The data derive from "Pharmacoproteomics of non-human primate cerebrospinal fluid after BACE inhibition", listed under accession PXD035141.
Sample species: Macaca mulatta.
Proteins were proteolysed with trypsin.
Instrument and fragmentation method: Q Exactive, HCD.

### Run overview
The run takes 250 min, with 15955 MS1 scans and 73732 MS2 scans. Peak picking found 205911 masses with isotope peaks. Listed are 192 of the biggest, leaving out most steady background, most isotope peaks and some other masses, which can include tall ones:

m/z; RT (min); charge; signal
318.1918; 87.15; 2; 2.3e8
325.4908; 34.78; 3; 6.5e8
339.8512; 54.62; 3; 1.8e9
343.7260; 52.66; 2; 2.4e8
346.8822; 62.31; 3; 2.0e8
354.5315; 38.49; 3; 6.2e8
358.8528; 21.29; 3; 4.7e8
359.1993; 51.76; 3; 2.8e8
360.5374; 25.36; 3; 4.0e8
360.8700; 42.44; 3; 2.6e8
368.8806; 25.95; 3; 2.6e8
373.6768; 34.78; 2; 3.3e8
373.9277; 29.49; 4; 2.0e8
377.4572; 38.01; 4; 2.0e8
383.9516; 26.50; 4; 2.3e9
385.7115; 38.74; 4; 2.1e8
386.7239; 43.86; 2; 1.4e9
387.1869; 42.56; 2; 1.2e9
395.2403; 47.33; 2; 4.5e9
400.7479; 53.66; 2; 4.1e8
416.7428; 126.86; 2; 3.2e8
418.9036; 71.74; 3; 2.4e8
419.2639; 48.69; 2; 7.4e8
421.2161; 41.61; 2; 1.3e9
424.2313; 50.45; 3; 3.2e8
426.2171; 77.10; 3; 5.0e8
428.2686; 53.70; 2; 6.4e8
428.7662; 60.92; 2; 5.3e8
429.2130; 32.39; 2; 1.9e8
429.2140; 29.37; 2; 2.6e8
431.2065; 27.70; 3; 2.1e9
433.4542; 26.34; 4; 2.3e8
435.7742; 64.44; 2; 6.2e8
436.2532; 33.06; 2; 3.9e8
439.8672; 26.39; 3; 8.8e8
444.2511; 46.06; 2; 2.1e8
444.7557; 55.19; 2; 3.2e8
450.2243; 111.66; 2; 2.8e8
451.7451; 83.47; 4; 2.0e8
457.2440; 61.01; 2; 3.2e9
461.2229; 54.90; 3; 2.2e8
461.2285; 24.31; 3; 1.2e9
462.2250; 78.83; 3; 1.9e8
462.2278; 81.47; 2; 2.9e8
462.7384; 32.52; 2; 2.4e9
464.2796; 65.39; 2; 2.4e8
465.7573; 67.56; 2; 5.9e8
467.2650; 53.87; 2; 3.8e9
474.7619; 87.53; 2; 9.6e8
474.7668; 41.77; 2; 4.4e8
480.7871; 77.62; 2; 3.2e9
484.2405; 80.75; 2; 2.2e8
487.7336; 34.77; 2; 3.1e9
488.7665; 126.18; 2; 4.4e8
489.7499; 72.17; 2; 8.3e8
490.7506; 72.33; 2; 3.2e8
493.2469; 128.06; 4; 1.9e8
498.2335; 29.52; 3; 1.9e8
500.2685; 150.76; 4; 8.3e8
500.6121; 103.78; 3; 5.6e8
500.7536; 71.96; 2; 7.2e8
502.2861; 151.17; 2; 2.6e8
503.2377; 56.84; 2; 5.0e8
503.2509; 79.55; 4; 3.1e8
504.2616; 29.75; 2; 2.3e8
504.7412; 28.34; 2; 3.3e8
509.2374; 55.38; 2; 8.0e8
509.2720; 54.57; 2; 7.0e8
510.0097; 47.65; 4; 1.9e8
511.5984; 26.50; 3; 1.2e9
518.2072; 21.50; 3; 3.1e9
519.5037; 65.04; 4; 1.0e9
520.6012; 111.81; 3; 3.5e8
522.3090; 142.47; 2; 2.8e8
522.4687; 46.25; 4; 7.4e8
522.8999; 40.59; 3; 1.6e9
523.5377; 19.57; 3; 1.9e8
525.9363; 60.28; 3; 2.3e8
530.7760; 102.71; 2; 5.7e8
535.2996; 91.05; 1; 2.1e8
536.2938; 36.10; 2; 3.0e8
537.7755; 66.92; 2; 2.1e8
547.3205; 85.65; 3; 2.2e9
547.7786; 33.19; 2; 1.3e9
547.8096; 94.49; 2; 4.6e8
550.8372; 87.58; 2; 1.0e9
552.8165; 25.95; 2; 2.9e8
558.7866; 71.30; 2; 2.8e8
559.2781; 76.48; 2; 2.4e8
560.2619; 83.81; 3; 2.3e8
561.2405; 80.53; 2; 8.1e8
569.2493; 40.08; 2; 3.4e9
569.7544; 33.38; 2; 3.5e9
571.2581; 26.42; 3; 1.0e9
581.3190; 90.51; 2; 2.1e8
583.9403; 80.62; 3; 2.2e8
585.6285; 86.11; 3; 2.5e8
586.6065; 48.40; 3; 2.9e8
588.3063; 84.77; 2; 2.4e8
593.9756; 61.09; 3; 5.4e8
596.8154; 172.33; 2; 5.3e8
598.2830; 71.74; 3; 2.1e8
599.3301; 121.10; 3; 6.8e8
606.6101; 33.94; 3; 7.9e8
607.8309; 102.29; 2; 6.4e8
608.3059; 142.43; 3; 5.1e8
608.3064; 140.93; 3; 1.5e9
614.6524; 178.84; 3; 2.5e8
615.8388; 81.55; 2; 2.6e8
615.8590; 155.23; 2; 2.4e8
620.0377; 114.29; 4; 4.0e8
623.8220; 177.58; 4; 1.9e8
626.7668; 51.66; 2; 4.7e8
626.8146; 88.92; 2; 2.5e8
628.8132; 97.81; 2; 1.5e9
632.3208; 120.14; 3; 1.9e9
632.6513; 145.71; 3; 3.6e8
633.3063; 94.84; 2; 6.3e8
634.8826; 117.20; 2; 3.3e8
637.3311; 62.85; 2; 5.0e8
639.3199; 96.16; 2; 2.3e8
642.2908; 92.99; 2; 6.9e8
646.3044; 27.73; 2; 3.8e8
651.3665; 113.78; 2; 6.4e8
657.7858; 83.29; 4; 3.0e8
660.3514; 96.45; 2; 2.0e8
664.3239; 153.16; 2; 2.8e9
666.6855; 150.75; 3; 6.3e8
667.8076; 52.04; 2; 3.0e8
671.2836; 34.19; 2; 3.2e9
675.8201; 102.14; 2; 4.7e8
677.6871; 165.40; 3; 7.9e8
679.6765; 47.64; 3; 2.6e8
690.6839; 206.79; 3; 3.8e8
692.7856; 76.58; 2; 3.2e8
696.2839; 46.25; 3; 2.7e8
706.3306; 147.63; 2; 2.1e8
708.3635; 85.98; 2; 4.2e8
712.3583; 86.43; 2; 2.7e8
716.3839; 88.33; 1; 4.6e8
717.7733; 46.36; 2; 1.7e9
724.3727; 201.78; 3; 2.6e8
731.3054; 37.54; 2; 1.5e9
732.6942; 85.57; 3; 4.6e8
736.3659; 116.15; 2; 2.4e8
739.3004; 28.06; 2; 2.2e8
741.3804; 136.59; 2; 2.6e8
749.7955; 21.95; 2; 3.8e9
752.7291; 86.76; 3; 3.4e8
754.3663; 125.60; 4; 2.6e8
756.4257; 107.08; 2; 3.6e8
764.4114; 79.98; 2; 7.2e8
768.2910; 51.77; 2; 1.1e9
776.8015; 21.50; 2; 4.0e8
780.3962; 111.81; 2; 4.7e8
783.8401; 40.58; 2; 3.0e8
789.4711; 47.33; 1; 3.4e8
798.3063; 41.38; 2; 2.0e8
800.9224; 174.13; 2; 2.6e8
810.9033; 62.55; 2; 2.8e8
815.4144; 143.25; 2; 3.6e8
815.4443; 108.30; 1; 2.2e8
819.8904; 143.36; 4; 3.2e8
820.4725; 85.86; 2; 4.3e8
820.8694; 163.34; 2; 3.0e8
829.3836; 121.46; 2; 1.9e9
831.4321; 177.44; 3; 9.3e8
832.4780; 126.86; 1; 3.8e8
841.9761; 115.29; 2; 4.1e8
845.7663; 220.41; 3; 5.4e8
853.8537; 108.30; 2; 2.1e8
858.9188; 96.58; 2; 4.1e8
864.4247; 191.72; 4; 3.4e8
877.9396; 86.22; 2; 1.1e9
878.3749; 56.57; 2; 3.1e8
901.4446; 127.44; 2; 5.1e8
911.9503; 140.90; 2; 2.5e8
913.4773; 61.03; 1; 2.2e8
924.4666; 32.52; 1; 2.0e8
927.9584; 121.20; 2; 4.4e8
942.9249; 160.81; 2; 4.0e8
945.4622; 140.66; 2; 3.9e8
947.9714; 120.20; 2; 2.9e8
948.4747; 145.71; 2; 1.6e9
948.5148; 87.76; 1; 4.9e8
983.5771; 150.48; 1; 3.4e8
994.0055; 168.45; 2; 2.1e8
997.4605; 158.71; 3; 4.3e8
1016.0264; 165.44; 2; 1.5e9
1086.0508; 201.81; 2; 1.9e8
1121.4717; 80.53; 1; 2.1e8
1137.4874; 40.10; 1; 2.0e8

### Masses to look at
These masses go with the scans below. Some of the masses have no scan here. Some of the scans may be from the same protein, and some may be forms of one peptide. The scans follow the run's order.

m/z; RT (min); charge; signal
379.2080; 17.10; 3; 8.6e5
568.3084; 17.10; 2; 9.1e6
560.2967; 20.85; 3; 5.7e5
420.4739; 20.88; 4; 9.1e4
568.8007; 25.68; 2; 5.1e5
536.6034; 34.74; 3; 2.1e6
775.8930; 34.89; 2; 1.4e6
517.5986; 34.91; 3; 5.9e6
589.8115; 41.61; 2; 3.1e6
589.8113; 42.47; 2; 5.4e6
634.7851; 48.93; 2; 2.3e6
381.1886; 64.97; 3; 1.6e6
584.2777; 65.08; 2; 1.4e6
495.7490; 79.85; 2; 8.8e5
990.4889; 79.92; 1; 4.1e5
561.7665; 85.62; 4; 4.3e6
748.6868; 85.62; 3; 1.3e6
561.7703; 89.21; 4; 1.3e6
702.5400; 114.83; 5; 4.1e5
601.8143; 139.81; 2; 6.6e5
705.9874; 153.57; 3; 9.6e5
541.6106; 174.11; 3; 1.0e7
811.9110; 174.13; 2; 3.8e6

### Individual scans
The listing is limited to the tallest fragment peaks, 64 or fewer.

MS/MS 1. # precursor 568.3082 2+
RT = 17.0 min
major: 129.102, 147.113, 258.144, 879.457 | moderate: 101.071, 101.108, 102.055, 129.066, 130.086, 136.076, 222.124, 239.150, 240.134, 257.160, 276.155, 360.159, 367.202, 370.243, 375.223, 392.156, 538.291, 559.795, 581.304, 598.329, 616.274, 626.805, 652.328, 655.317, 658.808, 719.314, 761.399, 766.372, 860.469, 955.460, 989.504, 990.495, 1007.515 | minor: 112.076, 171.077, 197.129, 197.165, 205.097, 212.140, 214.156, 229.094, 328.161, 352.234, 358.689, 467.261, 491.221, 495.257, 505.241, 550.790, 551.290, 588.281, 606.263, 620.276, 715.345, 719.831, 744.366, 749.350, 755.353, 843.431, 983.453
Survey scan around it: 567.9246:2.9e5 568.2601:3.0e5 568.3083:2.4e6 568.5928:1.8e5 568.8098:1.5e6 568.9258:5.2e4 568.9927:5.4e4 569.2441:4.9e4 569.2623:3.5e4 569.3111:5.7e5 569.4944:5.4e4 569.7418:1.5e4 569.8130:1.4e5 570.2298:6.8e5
Likeliest peptide: KQINNYVEK (prob. 0.99)
Assigned peaks: Imm-Q (101.071), a1+ (101.108), Imm-E (102.055), y1-H2O+ (129.102), y1-NH3+ (130.086), Imm-Y (136.076), y1+ (147.113), int(NN) (229.094), b2-H2O+ (239.150), b2-NH3+ (240.134), b2+ (257.160), y2-H2O+ (258.144), y2+ (276.155), b3-H2O+ (352.234), b3+ (370.243), y3+ (375.223), int(NNY) (392.156), b4-NH3+ (467.261), int(NNYV) (491.221), b8++ (495.257), int(INNY) (505.241), y4+ (538.291), p-NH3++ (559.795), b5-NH3+ (581.304), b5+ (598.329), y5+ (652.328), b6-NH3+ (744.366), y6-NH3+ (749.350), b6+ (761.399), y6+ (766.372), b7-NH3+ (843.431), b7+ (860.469), y7+ (879.457), b8+ (989.504), y8-NH3+ (990.495), y8+ (1007.515)

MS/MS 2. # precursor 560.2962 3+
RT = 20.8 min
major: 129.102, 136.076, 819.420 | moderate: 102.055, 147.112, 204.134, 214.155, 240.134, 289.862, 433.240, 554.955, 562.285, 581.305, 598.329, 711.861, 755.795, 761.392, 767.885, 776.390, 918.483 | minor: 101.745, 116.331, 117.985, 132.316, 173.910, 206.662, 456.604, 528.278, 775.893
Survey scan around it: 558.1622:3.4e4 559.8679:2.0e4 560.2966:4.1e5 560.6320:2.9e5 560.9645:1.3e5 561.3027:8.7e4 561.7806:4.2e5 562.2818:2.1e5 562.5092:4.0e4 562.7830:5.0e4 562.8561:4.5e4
Relative to scan 1, the neutral mass is about 543.26 Da heavier. Recurring here: scan 1's b5+, b6+ and y1+. Moved by the same mass: that scan's y2+ to 819.420 (y7+ here), y3+ to 918.483 (y8+ here).
Likeliest peptide: KQINNYVEKETQGK (prob. 0.99)
Assigned peaks: Imm-E (102.055), y1-H2O+ (129.102), Imm-Y (136.076), y1+ (147.112), y2+ (204.134), b2-NH3+ (240.134), y4+ (433.240), y5+ (562.285), b5-NH3+ (581.305), b5+ (598.329), y12++ (711.861), b6+ (761.392), y13++ (775.893), y13++ M+1 (776.390), y7+ (819.420), y8+ (918.483)

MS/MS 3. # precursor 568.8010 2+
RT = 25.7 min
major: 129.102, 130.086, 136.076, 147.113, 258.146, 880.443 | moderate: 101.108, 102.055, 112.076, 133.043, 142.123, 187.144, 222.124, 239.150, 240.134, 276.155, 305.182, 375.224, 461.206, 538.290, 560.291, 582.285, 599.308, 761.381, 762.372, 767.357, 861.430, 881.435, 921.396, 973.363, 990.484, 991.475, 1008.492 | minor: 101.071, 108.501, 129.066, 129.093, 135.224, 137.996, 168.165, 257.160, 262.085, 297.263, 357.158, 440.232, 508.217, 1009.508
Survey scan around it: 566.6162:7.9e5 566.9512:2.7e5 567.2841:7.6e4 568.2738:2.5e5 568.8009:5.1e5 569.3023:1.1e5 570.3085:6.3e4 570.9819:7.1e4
Relative to scan 1, the neutral mass is about 0.99 Da heavier. Shared peaks include scan 1's b2+, y1+, y2+, y3+ and y4+. Shifted by that mass: scan 1's b5+ to 599.308, b6+ to 762.372, b8+ to 990.484, y6+ to 767.357, y7+ to 880.443.
Likeliest peptide: KQINN[Deamidated]YVEK (prob. 0.85) / KQIN[Deamidated]NYVEK (prob. 0.15)
Assigned peaks, assuming the first: Imm-Q (101.071), a1+ (101.108), Imm-E (102.055), y1-H2O+ (129.102), y1-NH3+ (130.086), Imm-Y (136.076), y1+ (147.113), b2-H2O+ (239.150), b2-NH3+ (240.134), b2+ (257.160), y2-H2O+ (258.146), y2+ (276.155), y3+ (375.224), y4+ (538.290), p-NH3++ (560.291), b5-NH3+ (582.285), b5+ (599.308), b6+ (762.372), y6+ (767.357), b7+ (861.430), y7+ (880.443), b8+ (990.484), y8-NH3+ (991.475), y8+ (1008.492)

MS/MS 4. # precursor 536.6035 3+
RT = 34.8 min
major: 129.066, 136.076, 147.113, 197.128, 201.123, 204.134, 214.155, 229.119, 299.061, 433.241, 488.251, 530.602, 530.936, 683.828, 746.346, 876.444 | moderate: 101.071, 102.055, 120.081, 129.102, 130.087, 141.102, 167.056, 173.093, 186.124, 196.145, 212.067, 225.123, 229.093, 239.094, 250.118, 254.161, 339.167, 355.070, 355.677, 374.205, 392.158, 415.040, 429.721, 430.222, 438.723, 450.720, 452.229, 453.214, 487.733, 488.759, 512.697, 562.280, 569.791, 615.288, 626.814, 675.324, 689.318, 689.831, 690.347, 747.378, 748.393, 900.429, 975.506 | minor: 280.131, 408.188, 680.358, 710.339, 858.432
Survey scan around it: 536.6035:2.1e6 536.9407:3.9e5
Relative to scan 2, the neutral mass is about 71.08 Da lighter. The peaks in common include scan 2's y1+, y2+, y4+ and y5+.
Likeliest peptide: QINNYVEK[Carbamidomethyl]ETQGK (prob. 0.85) / something unlisted (prob. 0.15)
Assigned peaks: a1+ (101.071), Imm-E (102.055), y1-H2O+ (129.102), y1-NH3+ (130.087), Imm-Y (136.076), y1+ (147.113), y2-H2O+ (186.124), int(VE-CO) (201.123), y2+ (204.134), a2+ (214.155), b2-NH3+ (225.123), int(NN) (229.093), int(VE) (229.119), b3-NH3+ (339.167), y6++ (374.205), int(NNY) (392.158), y7-H2O++ (429.721), y4+ (433.241), y7++ (438.723), b4-H2O+ (452.229), b4-NH3+ (453.214), y8++ (488.251), p-H2O+++ (530.602), p-NH3+++ (530.936), y5+ (562.280), y9++ (569.791), b5-H2O+ (615.288), y10++ (626.814), y11-NH3++ (675.324), y11++ (683.828), y7-H2O+ (858.432), y7+ (876.444), y8+ (975.506)

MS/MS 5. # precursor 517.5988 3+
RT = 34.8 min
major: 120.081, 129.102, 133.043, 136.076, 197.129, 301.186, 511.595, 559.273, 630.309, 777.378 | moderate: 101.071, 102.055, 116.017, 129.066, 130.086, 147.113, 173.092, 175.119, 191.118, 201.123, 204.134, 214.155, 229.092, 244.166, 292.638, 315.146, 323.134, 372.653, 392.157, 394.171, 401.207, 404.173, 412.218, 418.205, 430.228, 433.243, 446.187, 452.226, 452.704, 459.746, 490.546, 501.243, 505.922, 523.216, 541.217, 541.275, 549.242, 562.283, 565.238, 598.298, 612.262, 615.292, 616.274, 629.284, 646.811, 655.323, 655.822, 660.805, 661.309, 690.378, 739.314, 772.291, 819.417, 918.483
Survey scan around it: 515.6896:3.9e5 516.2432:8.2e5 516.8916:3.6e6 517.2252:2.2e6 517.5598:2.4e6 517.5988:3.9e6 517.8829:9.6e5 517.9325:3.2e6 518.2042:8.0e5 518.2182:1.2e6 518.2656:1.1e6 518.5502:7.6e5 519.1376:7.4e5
Compared with scan 4, this peptide measures about 57.01 Da lighter. Shared peaks include scan 4's y1+, y2+, y4+ and y5+. Shifted by that mass, divided by the ion's charge: that scan's y7+ to 819.417, y8+ to 918.483, y8++ to 459.746, y9++ to 541.275, y10++ to 598.298.
Likeliest peptide: QINNYVEKETQGK (prob. 0.99)
Assigned peaks: a1+ (101.071), Imm-E (102.055), y1-H2O+ (129.102), y1-NH3+ (130.086), Imm-Y (136.076), y1+ (147.113), y2+ (204.134), a2+ (214.155), int(NNY) (392.157), y7-H2O++ (401.207), y4+ (433.243), b4-H2O+ (452.226), y8++ (459.746), p-H2O+++ (511.595), y9++ (541.275), y5+ (562.283), y10++ (598.298), b5-H2O+ (615.292), b5-NH3+ (616.274), y11-NH3++ (646.811), y11++ (655.323), y11++ M+1 (655.822), y6+ (690.378), y7+ (819.417), y8+ (918.483)

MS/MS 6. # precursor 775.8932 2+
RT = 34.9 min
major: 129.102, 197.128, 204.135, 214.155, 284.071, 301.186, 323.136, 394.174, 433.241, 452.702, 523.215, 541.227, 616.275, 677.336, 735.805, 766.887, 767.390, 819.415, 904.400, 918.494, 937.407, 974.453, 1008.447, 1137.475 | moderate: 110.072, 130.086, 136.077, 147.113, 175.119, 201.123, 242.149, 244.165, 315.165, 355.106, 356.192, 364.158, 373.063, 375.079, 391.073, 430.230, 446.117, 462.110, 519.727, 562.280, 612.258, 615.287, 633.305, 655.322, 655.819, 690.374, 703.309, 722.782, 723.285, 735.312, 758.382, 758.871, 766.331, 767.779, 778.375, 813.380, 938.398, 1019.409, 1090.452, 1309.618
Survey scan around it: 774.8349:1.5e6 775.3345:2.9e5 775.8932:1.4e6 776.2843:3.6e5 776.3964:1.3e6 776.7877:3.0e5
The same neutral mass as scan 5, at another charge and at about the same time. Shared peaks include that scan's y1+, y2+, y4+, y5+, y6+, y7+, y8+ and y11++.
Likeliest peptide: QINNYVEKETQGK (prob. 0.99)
Assigned peaks: y1-H2O+ (129.102), y1-NH3+ (130.086), Imm-Y (136.077), y1+ (147.113), y2+ (204.135), a2+ (214.155), b2+ (242.149), y3-NH3+ (315.165), b3+ (356.192), y4+ (433.241), y5+ (562.280), b5-H2O+ (615.287), b5-NH3+ (616.275), b5+ (633.305), y11++ (655.322), y11++ M+1 (655.819), y6+ (690.374), p-H2O++ (766.887), p-NH3++ (767.390), y7+ (819.415), y8+ (918.494), y11+ (1309.618)

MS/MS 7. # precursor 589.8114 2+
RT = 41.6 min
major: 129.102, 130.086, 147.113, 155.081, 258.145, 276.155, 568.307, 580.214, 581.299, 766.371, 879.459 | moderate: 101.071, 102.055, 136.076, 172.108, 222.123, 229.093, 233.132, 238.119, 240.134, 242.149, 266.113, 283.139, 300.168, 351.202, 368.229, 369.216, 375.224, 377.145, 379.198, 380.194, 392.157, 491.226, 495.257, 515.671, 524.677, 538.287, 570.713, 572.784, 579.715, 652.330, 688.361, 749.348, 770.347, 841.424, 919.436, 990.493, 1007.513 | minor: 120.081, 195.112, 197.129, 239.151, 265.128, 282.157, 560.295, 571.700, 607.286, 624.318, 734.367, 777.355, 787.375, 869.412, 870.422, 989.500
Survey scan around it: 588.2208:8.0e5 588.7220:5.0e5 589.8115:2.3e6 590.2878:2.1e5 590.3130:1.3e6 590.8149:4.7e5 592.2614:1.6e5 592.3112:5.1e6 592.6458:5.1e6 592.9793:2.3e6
Against scan 1, the neutral mass is about 43.01 Da heavier. Shared peaks include that scan's y1+, y2+, y3+, y4+, y5+, y6+, y7+ and y8+. Shifted by that mass: that scan's b2+ to 300.168.
Likeliest peptide: [Carbamyl]-KQINNYVEK (prob. 0.90)
Assigned peaks: Imm-Q (101.071), Imm-E (102.055), y1-H2O+ (129.102), y1-NH3+ (130.086), Imm-Y (136.076), y1+ (147.113), b1+ (172.108), int(NN) (229.093), int(QI) (242.149), y2-H2O+ (258.145), y2+ (276.155), b2-H2O+ (282.157), b2-NH3+ (283.139), b2+ (300.168), y3+ (375.224), int(NNY) (392.157), int(NNYV) (491.226), y8-H2O++ (495.257), y4+ (538.287), p-NH3++ (581.299), y5+ (652.330), y6-NH3+ (749.348), y6+ (766.371), b6-NH3+ (787.375), y7+ (879.459), y8-H2O+ (989.500), y8-NH3+ (990.493), y8+ (1007.513)

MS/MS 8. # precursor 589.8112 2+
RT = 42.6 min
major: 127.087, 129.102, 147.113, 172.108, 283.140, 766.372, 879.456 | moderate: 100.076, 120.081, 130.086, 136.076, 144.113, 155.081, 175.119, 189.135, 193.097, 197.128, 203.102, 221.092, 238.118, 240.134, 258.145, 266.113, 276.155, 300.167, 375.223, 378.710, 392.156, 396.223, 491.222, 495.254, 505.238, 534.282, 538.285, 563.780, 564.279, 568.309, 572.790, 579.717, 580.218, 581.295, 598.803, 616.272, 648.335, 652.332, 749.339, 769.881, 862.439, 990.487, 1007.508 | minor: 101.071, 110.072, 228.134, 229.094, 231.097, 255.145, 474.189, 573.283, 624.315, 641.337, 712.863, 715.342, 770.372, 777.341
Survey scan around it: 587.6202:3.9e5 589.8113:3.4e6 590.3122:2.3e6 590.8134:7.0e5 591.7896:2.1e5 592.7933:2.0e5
Same precursor as scan 7. Shared peaks include that scan's y1+, y2+, y3+, y4+, y5+, y6+, y7+ and y8+.
Likeliest peptide: [Carbamyl]-KQINNYVEK (prob. 0.90)
Assigned peaks: Imm-Q (101.071), y1-H2O+ (129.102), y1-NH3+ (130.086), Imm-Y (136.076), a1+ (144.113), y1+ (147.113), b1+ (172.108), int(IN) (228.134), int(NN) (229.094), b4-H2O++ (255.145), y2-H2O+ (258.145), y2+ (276.155), b2-NH3+ (283.140), b2+ (300.167), y3+ (375.223), int(NNY) (392.156), b3-NH3+ (396.223), int(NNYV) (491.222), y8-H2O++ (495.254), int(INNY) (505.238), y4+ (538.285), p-NH3++ (581.295), b5-NH3+ (624.315), b5+ (641.337), y5+ (652.332), y6-NH3+ (749.339), y6+ (766.372), y7+ (879.456), y8-NH3+ (990.487), y8+ (1007.508)

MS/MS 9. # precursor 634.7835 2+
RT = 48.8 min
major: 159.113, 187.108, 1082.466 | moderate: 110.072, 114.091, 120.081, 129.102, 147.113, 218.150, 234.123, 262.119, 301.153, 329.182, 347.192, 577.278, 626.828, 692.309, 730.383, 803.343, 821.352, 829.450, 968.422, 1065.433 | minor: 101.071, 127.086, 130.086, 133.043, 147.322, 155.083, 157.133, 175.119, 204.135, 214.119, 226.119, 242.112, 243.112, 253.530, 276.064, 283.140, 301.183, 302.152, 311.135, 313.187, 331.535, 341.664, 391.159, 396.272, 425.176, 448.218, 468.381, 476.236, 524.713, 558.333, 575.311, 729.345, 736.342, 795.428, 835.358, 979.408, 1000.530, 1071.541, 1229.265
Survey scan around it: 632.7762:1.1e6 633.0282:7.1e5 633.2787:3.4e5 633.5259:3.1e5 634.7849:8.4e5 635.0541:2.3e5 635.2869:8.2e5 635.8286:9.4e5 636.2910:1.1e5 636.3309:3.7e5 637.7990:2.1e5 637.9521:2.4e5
Likeliest peptide: SVNFEDTEEAK (prob. 0.99)
Assigned peaks: Imm-F (120.081), y1-H2O+ (129.102), y1-NH3+ (130.086), y1+ (147.113), a2+ (159.113), b2+ (187.108), int(VN) (214.119), y2+ (218.150), int(NF-CO) (234.123), int(NF) (262.119), b3-H2O+ (283.140), b3+ (301.153), y3-H2O+ (329.182), y3+ (347.192), int(NFE) (391.159), b4+ (448.218), y4+ (476.236), y5+ (577.278), y6+ (692.309), y7-H2O+ (803.343), y7+ (821.352), y8+ (968.422), y9-NH3+ (1065.433), y9+ (1082.466)

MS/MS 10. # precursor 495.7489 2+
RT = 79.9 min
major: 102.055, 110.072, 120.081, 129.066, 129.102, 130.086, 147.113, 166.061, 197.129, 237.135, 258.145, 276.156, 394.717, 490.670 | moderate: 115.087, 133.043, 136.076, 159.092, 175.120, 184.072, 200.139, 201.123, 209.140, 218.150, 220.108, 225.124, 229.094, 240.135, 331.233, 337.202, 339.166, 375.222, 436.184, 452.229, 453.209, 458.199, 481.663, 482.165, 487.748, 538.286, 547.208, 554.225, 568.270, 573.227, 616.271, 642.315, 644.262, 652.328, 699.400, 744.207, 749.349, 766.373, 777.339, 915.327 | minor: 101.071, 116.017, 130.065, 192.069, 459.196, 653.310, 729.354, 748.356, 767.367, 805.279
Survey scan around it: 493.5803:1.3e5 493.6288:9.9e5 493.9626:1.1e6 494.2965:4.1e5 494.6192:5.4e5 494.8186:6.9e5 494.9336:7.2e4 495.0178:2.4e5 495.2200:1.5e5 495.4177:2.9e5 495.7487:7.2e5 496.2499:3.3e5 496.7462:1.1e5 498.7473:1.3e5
Relative to scan 1, the neutral mass is about 145.12 Da lighter. The peaks in common include scan 1's y1+, y2+, y3+, y4+, y5+ and y6+. Moved by the same mass: that scan's b3+ to 225.124 (b2+ here), b5+ to 453.209 (b4+ here), b6+ to 616.271 (b5+ here).
Likeliest peptide: [Gln->pyro-Glu]-QINNYVEK (prob. 0.99)
Assigned peaks: Imm-Q (101.071), Imm-E (102.055), y1-H2O+ (129.102), y1-NH3+ (130.086), Imm-Y (136.076), y1+ (147.113), a2+ (197.129), b2+ (225.124), y2-H2O+ (258.145), y2+ (276.156), b3+ (339.166), y3+ (375.222), b4-NH3+ (436.184), b4+ (453.209), y4+ (538.286), b5+ (616.271), y5+ (652.328), y6-H2O+ (748.356), y6-NH3+ (749.349), y6+ (766.373)

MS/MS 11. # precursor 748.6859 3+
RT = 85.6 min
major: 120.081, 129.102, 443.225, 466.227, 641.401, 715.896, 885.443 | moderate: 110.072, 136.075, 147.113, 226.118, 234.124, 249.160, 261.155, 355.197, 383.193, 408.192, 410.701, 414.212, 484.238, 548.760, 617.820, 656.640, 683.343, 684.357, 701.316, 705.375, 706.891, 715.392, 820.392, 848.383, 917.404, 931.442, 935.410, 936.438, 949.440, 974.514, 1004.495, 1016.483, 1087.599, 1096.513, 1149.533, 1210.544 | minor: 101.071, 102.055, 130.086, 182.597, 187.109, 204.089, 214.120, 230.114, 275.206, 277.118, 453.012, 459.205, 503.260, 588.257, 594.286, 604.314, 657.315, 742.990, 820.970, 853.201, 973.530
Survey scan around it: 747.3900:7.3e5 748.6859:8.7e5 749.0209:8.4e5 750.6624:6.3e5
Likeliest peptide: LYHSEAFSVNFEDTEEAKK (prob. 0.99)
Assigned peaks: Imm-E (102.055), Imm-H (110.072), Imm-F (120.081), y1-H2O+ (129.102), y1-NH3+ (130.086), Imm-Y (136.075), y1+ (147.113), a2+ (249.160), y2+ (275.206), int(FE) (277.118), y7++ (410.701), b3+ (414.212), b8-H2O++ (459.205), y8-H2O++ (466.227), y9++ (548.760), y5+ (604.314), b6+ (701.316), y6+ (705.375), y7+ (820.392), b7+ (848.383), b8-H2O+ (917.404), y8-H2O+ (931.442), b8+ (935.410), y8+ (949.440), b9-H2O+ (1016.483), y9+ (1096.513), y10+ (1210.544)

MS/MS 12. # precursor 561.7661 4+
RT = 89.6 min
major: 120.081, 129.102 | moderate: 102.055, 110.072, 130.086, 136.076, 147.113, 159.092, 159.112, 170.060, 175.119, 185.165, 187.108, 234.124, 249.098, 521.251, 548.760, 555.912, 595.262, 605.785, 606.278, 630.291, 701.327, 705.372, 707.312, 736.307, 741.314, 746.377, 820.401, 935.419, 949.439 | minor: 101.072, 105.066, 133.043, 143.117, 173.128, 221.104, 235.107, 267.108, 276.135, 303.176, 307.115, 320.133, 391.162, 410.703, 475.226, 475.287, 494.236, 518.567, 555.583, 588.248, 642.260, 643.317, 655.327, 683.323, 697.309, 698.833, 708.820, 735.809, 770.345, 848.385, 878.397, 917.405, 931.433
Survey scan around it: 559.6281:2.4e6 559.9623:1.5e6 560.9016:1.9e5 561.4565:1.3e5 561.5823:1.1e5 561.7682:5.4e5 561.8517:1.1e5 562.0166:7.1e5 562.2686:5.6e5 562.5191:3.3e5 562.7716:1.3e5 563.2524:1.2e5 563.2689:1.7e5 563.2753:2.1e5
The same neutral mass as scan 11, in a different charge state, but 4 min later. Shared peaks include that scan's b7+, b8+, y1+, y6+, y7+, y7++, y8+ and y9++.
Likeliest peptide: LYHSEAFSVNFEDTEEAKK (prob. 0.99)
Assigned peaks: Imm-E (102.055), Imm-H (110.072), Imm-F (120.081), y1-H2O+ (129.102), y1-NH3+ (130.086), Imm-Y (136.076), y1+ (147.113), int(SV-CO) (159.112), int(SV) (187.108), int(FS) (235.107), int(NFE) (391.162), y7++ (410.703), y8++ (475.226), y4+ (475.287), y9++ (548.760), y10++ (605.785), b5+ (630.291), y11++ (655.327), b6-H2O+ (683.323), y12++ (698.833), b6+ (701.327), y6+ (705.372), b13++ (770.345), y7+ (820.401), b7+ (848.385), b8-H2O+ (917.405), y8-H2O+ (931.433), b8+ (935.419), y8+ (949.439)

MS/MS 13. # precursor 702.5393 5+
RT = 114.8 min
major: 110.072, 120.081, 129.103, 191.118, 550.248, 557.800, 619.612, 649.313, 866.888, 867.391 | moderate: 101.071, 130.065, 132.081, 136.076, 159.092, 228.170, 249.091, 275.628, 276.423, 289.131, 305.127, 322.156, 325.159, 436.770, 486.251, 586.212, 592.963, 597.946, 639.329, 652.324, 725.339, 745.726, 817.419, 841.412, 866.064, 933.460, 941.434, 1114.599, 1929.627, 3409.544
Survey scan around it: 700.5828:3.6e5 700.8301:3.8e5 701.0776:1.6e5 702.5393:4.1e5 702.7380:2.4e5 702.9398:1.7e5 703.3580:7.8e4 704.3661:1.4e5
Likeliest peptide: WERPFDVEATKEEDFHVDQATTVKVPMM[Oxidation]R via the M+1 peak (prob. 0.40) / WERPFDVEATKEEDFHVDQATTVKVPM[Oxidation]MR via the M+1 peak (prob. 0.15) / something unlisted (prob. 0.45)
Assigned peaks, assuming the first: Imm-Q (101.071), Imm-H (110.072), Imm-F (120.081), Imm-W (159.092), y4++ (275.628), y2-NH3+ (305.127), y2+ (322.156), y5++ (325.159), y4-CH4SO+ (486.251), y4+ (550.248), y11++ (639.329), y5+ (649.313), b14++ (866.888), b14++ M+1 (867.391)

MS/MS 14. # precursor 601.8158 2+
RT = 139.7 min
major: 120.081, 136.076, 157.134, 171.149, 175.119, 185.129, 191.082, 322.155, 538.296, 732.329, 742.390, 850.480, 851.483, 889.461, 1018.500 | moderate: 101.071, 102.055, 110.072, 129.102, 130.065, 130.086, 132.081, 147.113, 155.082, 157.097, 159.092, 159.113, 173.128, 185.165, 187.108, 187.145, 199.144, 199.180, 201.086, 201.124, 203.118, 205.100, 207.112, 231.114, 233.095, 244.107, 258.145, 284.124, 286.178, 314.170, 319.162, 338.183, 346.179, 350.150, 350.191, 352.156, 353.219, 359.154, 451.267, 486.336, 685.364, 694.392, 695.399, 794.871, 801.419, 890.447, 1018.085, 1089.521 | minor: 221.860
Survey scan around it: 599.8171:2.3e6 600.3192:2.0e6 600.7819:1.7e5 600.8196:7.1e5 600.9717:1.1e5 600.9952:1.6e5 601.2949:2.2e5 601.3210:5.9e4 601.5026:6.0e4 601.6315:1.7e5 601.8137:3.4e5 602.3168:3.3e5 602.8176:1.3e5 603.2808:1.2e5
Likeliest peptide: LAEFGFSLYR (prob. 0.99)
Assigned peaks: Imm-E (102.055), Imm-F (120.081), Imm-Y (136.076), a2+ (157.134), int(SL-CO) (173.128), y1+ (175.119), b2+ (185.129), int(AE) (201.086), int(SL) (201.124), a3+ (286.178), b3+ (314.170), y2+ (338.183), y3+ (451.267), y4+ (538.296), y5+ (685.364), y6+ (742.390), y7+ (889.461), y8+ (1018.500)

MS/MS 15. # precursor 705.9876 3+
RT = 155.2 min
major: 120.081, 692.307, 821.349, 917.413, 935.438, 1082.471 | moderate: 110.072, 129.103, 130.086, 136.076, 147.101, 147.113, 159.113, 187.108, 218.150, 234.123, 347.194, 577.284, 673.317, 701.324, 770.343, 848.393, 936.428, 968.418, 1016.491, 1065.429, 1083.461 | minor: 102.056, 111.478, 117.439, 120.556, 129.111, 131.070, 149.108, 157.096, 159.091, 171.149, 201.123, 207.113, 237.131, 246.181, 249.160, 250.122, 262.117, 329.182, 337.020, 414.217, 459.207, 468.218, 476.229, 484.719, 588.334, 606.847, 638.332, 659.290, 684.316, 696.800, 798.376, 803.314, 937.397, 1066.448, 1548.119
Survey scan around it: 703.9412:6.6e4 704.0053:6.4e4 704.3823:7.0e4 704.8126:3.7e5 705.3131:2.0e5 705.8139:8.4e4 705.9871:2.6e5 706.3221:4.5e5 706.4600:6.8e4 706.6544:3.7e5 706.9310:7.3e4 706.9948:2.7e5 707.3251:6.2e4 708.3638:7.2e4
Compared with scan 12, the neutral mass is about 128.09 Da lighter. Recurring here: that scan's b6+, b7+, b8+, b13++ and y1+. Shifted by that mass, divided by the ion's charge: scan 12's y4+ to 347.194 (y3+ here), y6+ to 577.284 (y5+ here), y7+ to 692.307 (y6+ here), y8+ to 821.349 (y7+ here), y9++ to 484.719 (y8++ here).
Likeliest peptide: LYHSEAFSVNFEDTEEAK (prob. 0.99)
Assigned peaks: Imm-E (102.056), Imm-H (110.072), Imm-F (120.081), y1-H2O+ (129.103), y1-NH3+ (130.086), Imm-Y (136.076), y1+ (147.113), int(SV-CO) (159.113), int(SV) (187.108), y2-NH3+ (201.123), y2+ (218.150), int(NF-CO) (234.123), a2+ (249.160), int(NF) (262.117), y3-H2O+ (329.182), y3+ (347.194), b3+ (414.217), y4-NH3+ (459.207), b8++ (468.218), y4+ (476.229), y8++ (484.719), y5+ (577.284), y6+ (692.307), b6+ (701.324), b13++ (770.343), y7+ (821.349), b7+ (848.393), b8-H2O+ (917.413), b8+ (935.438), y8+ (968.418), b9-H2O+ (1016.491), y9-NH3+ (1065.429), y9+ (1082.471)

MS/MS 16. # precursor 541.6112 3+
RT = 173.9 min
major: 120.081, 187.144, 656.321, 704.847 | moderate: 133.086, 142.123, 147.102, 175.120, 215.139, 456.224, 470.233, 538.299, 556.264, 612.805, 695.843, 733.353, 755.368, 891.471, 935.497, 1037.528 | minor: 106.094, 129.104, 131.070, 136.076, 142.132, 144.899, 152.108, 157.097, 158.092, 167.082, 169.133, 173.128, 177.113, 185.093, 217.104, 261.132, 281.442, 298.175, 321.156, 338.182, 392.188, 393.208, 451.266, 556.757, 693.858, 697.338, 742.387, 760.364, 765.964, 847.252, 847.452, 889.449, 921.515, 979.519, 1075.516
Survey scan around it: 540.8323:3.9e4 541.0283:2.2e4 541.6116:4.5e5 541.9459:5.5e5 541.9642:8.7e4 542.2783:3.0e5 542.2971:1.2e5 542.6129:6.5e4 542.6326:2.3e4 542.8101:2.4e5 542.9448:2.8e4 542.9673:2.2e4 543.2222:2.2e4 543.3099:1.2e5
Against scan 14, this peptide measures about 420.19 Da heavier. Recurring here: that scan's y1+, y2+, y3+, y4+, y6+ and y7+.
Likeliest peptide: ITPSLAEFGFSLYR and a sodium ion in place of a proton (+21.982 Da), position not fixed by the fragments (prob. 0.90)
Assigned peaks: Imm-F (120.081), Imm-Y (136.076), int(PS-CO) (157.097), y1-NH3+ (158.092), int(PS-H2O) (167.082), y1+ (175.120), int(PS) (185.093), a2+ (187.144), b2+ (215.139), int(PSL) (298.175), y2-NH3+ (321.156), y2+ (338.182), y3+ (451.266), y12+++ (470.233), y4+ (538.299), y9++ (556.264), y10++ (612.805), y11++ (656.321), y12-H2O++ (695.843), y12++ (704.847), y6+ (742.387), y13++ (755.368), y7+ (889.449)

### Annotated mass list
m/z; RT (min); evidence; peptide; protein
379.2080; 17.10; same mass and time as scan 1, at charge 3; KQINNYVEK; SERPINA1
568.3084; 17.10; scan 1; KQINNYVEK; SERPINA1
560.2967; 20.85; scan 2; KQINNYVEKETQGK; SERPINA1
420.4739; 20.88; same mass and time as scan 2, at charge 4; KQINNYVEKETQGK; SERPINA1
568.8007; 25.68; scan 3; KQINN[Deamidated]YVEK (site uncertain); SERPINA1
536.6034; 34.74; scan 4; QINNYVEK[Carbamidomethyl]ETQGK; SERPINA1
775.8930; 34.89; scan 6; QINNYVEKETQGK; SERPINA1
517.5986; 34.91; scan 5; QINNYVEKETQGK; SERPINA1
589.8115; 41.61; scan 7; [Carbamyl]-KQINNYVEK; SERPINA1
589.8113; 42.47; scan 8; [Carbamyl]-KQINNYVEK; SERPINA1
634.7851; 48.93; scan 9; SVNFEDTEEAK; SERPINA1
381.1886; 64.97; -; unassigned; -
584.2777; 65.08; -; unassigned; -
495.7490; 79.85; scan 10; [Gln->pyro-Glu]-QINNYVEK; SERPINA1
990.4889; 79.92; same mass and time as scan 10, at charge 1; [Gln->pyro-Glu]-QINNYVEK; SERPINA1
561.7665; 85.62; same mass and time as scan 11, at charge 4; LYHSEAFSVNFEDTEEAKK; SERPINA1
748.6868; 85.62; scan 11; LYHSEAFSVNFEDTEEAKK; SERPINA1
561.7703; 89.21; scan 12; LYHSEAFSVNFEDTEEAKK; SERPINA1
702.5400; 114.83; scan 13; WERPFDVEATKEEDFHVDQATTVKVPMM[Oxidation]R via the M+1 peak (only a guess); SERPINA1, if the peptide is right
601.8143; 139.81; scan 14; LAEFGFSLYR; SERPINA1
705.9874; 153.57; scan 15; LYHSEAFSVNFEDTEEAK; SERPINA1
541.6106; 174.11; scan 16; ITPSLAEFGFSLYR with a sodium ion in place of a proton (+21.982 Da); the site is not settled; SERPINA1
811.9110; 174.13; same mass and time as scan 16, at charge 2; ITPSLAEFGFSLYR + a sodium ion in place of a proton (+21.982 Da) (site open); SERPINA1

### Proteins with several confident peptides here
- Scans 1, 2, 3, 4, 5, 6, 7, 8, 9, 10, 11, 12, 14, 15 and 16: 9 peptides of Alpha-1-antitrypsin (SERPINA1, F6U0C8). These scans cover residues 90-103 and 201-232 of its 458 residues. Scan 13 may belong here too.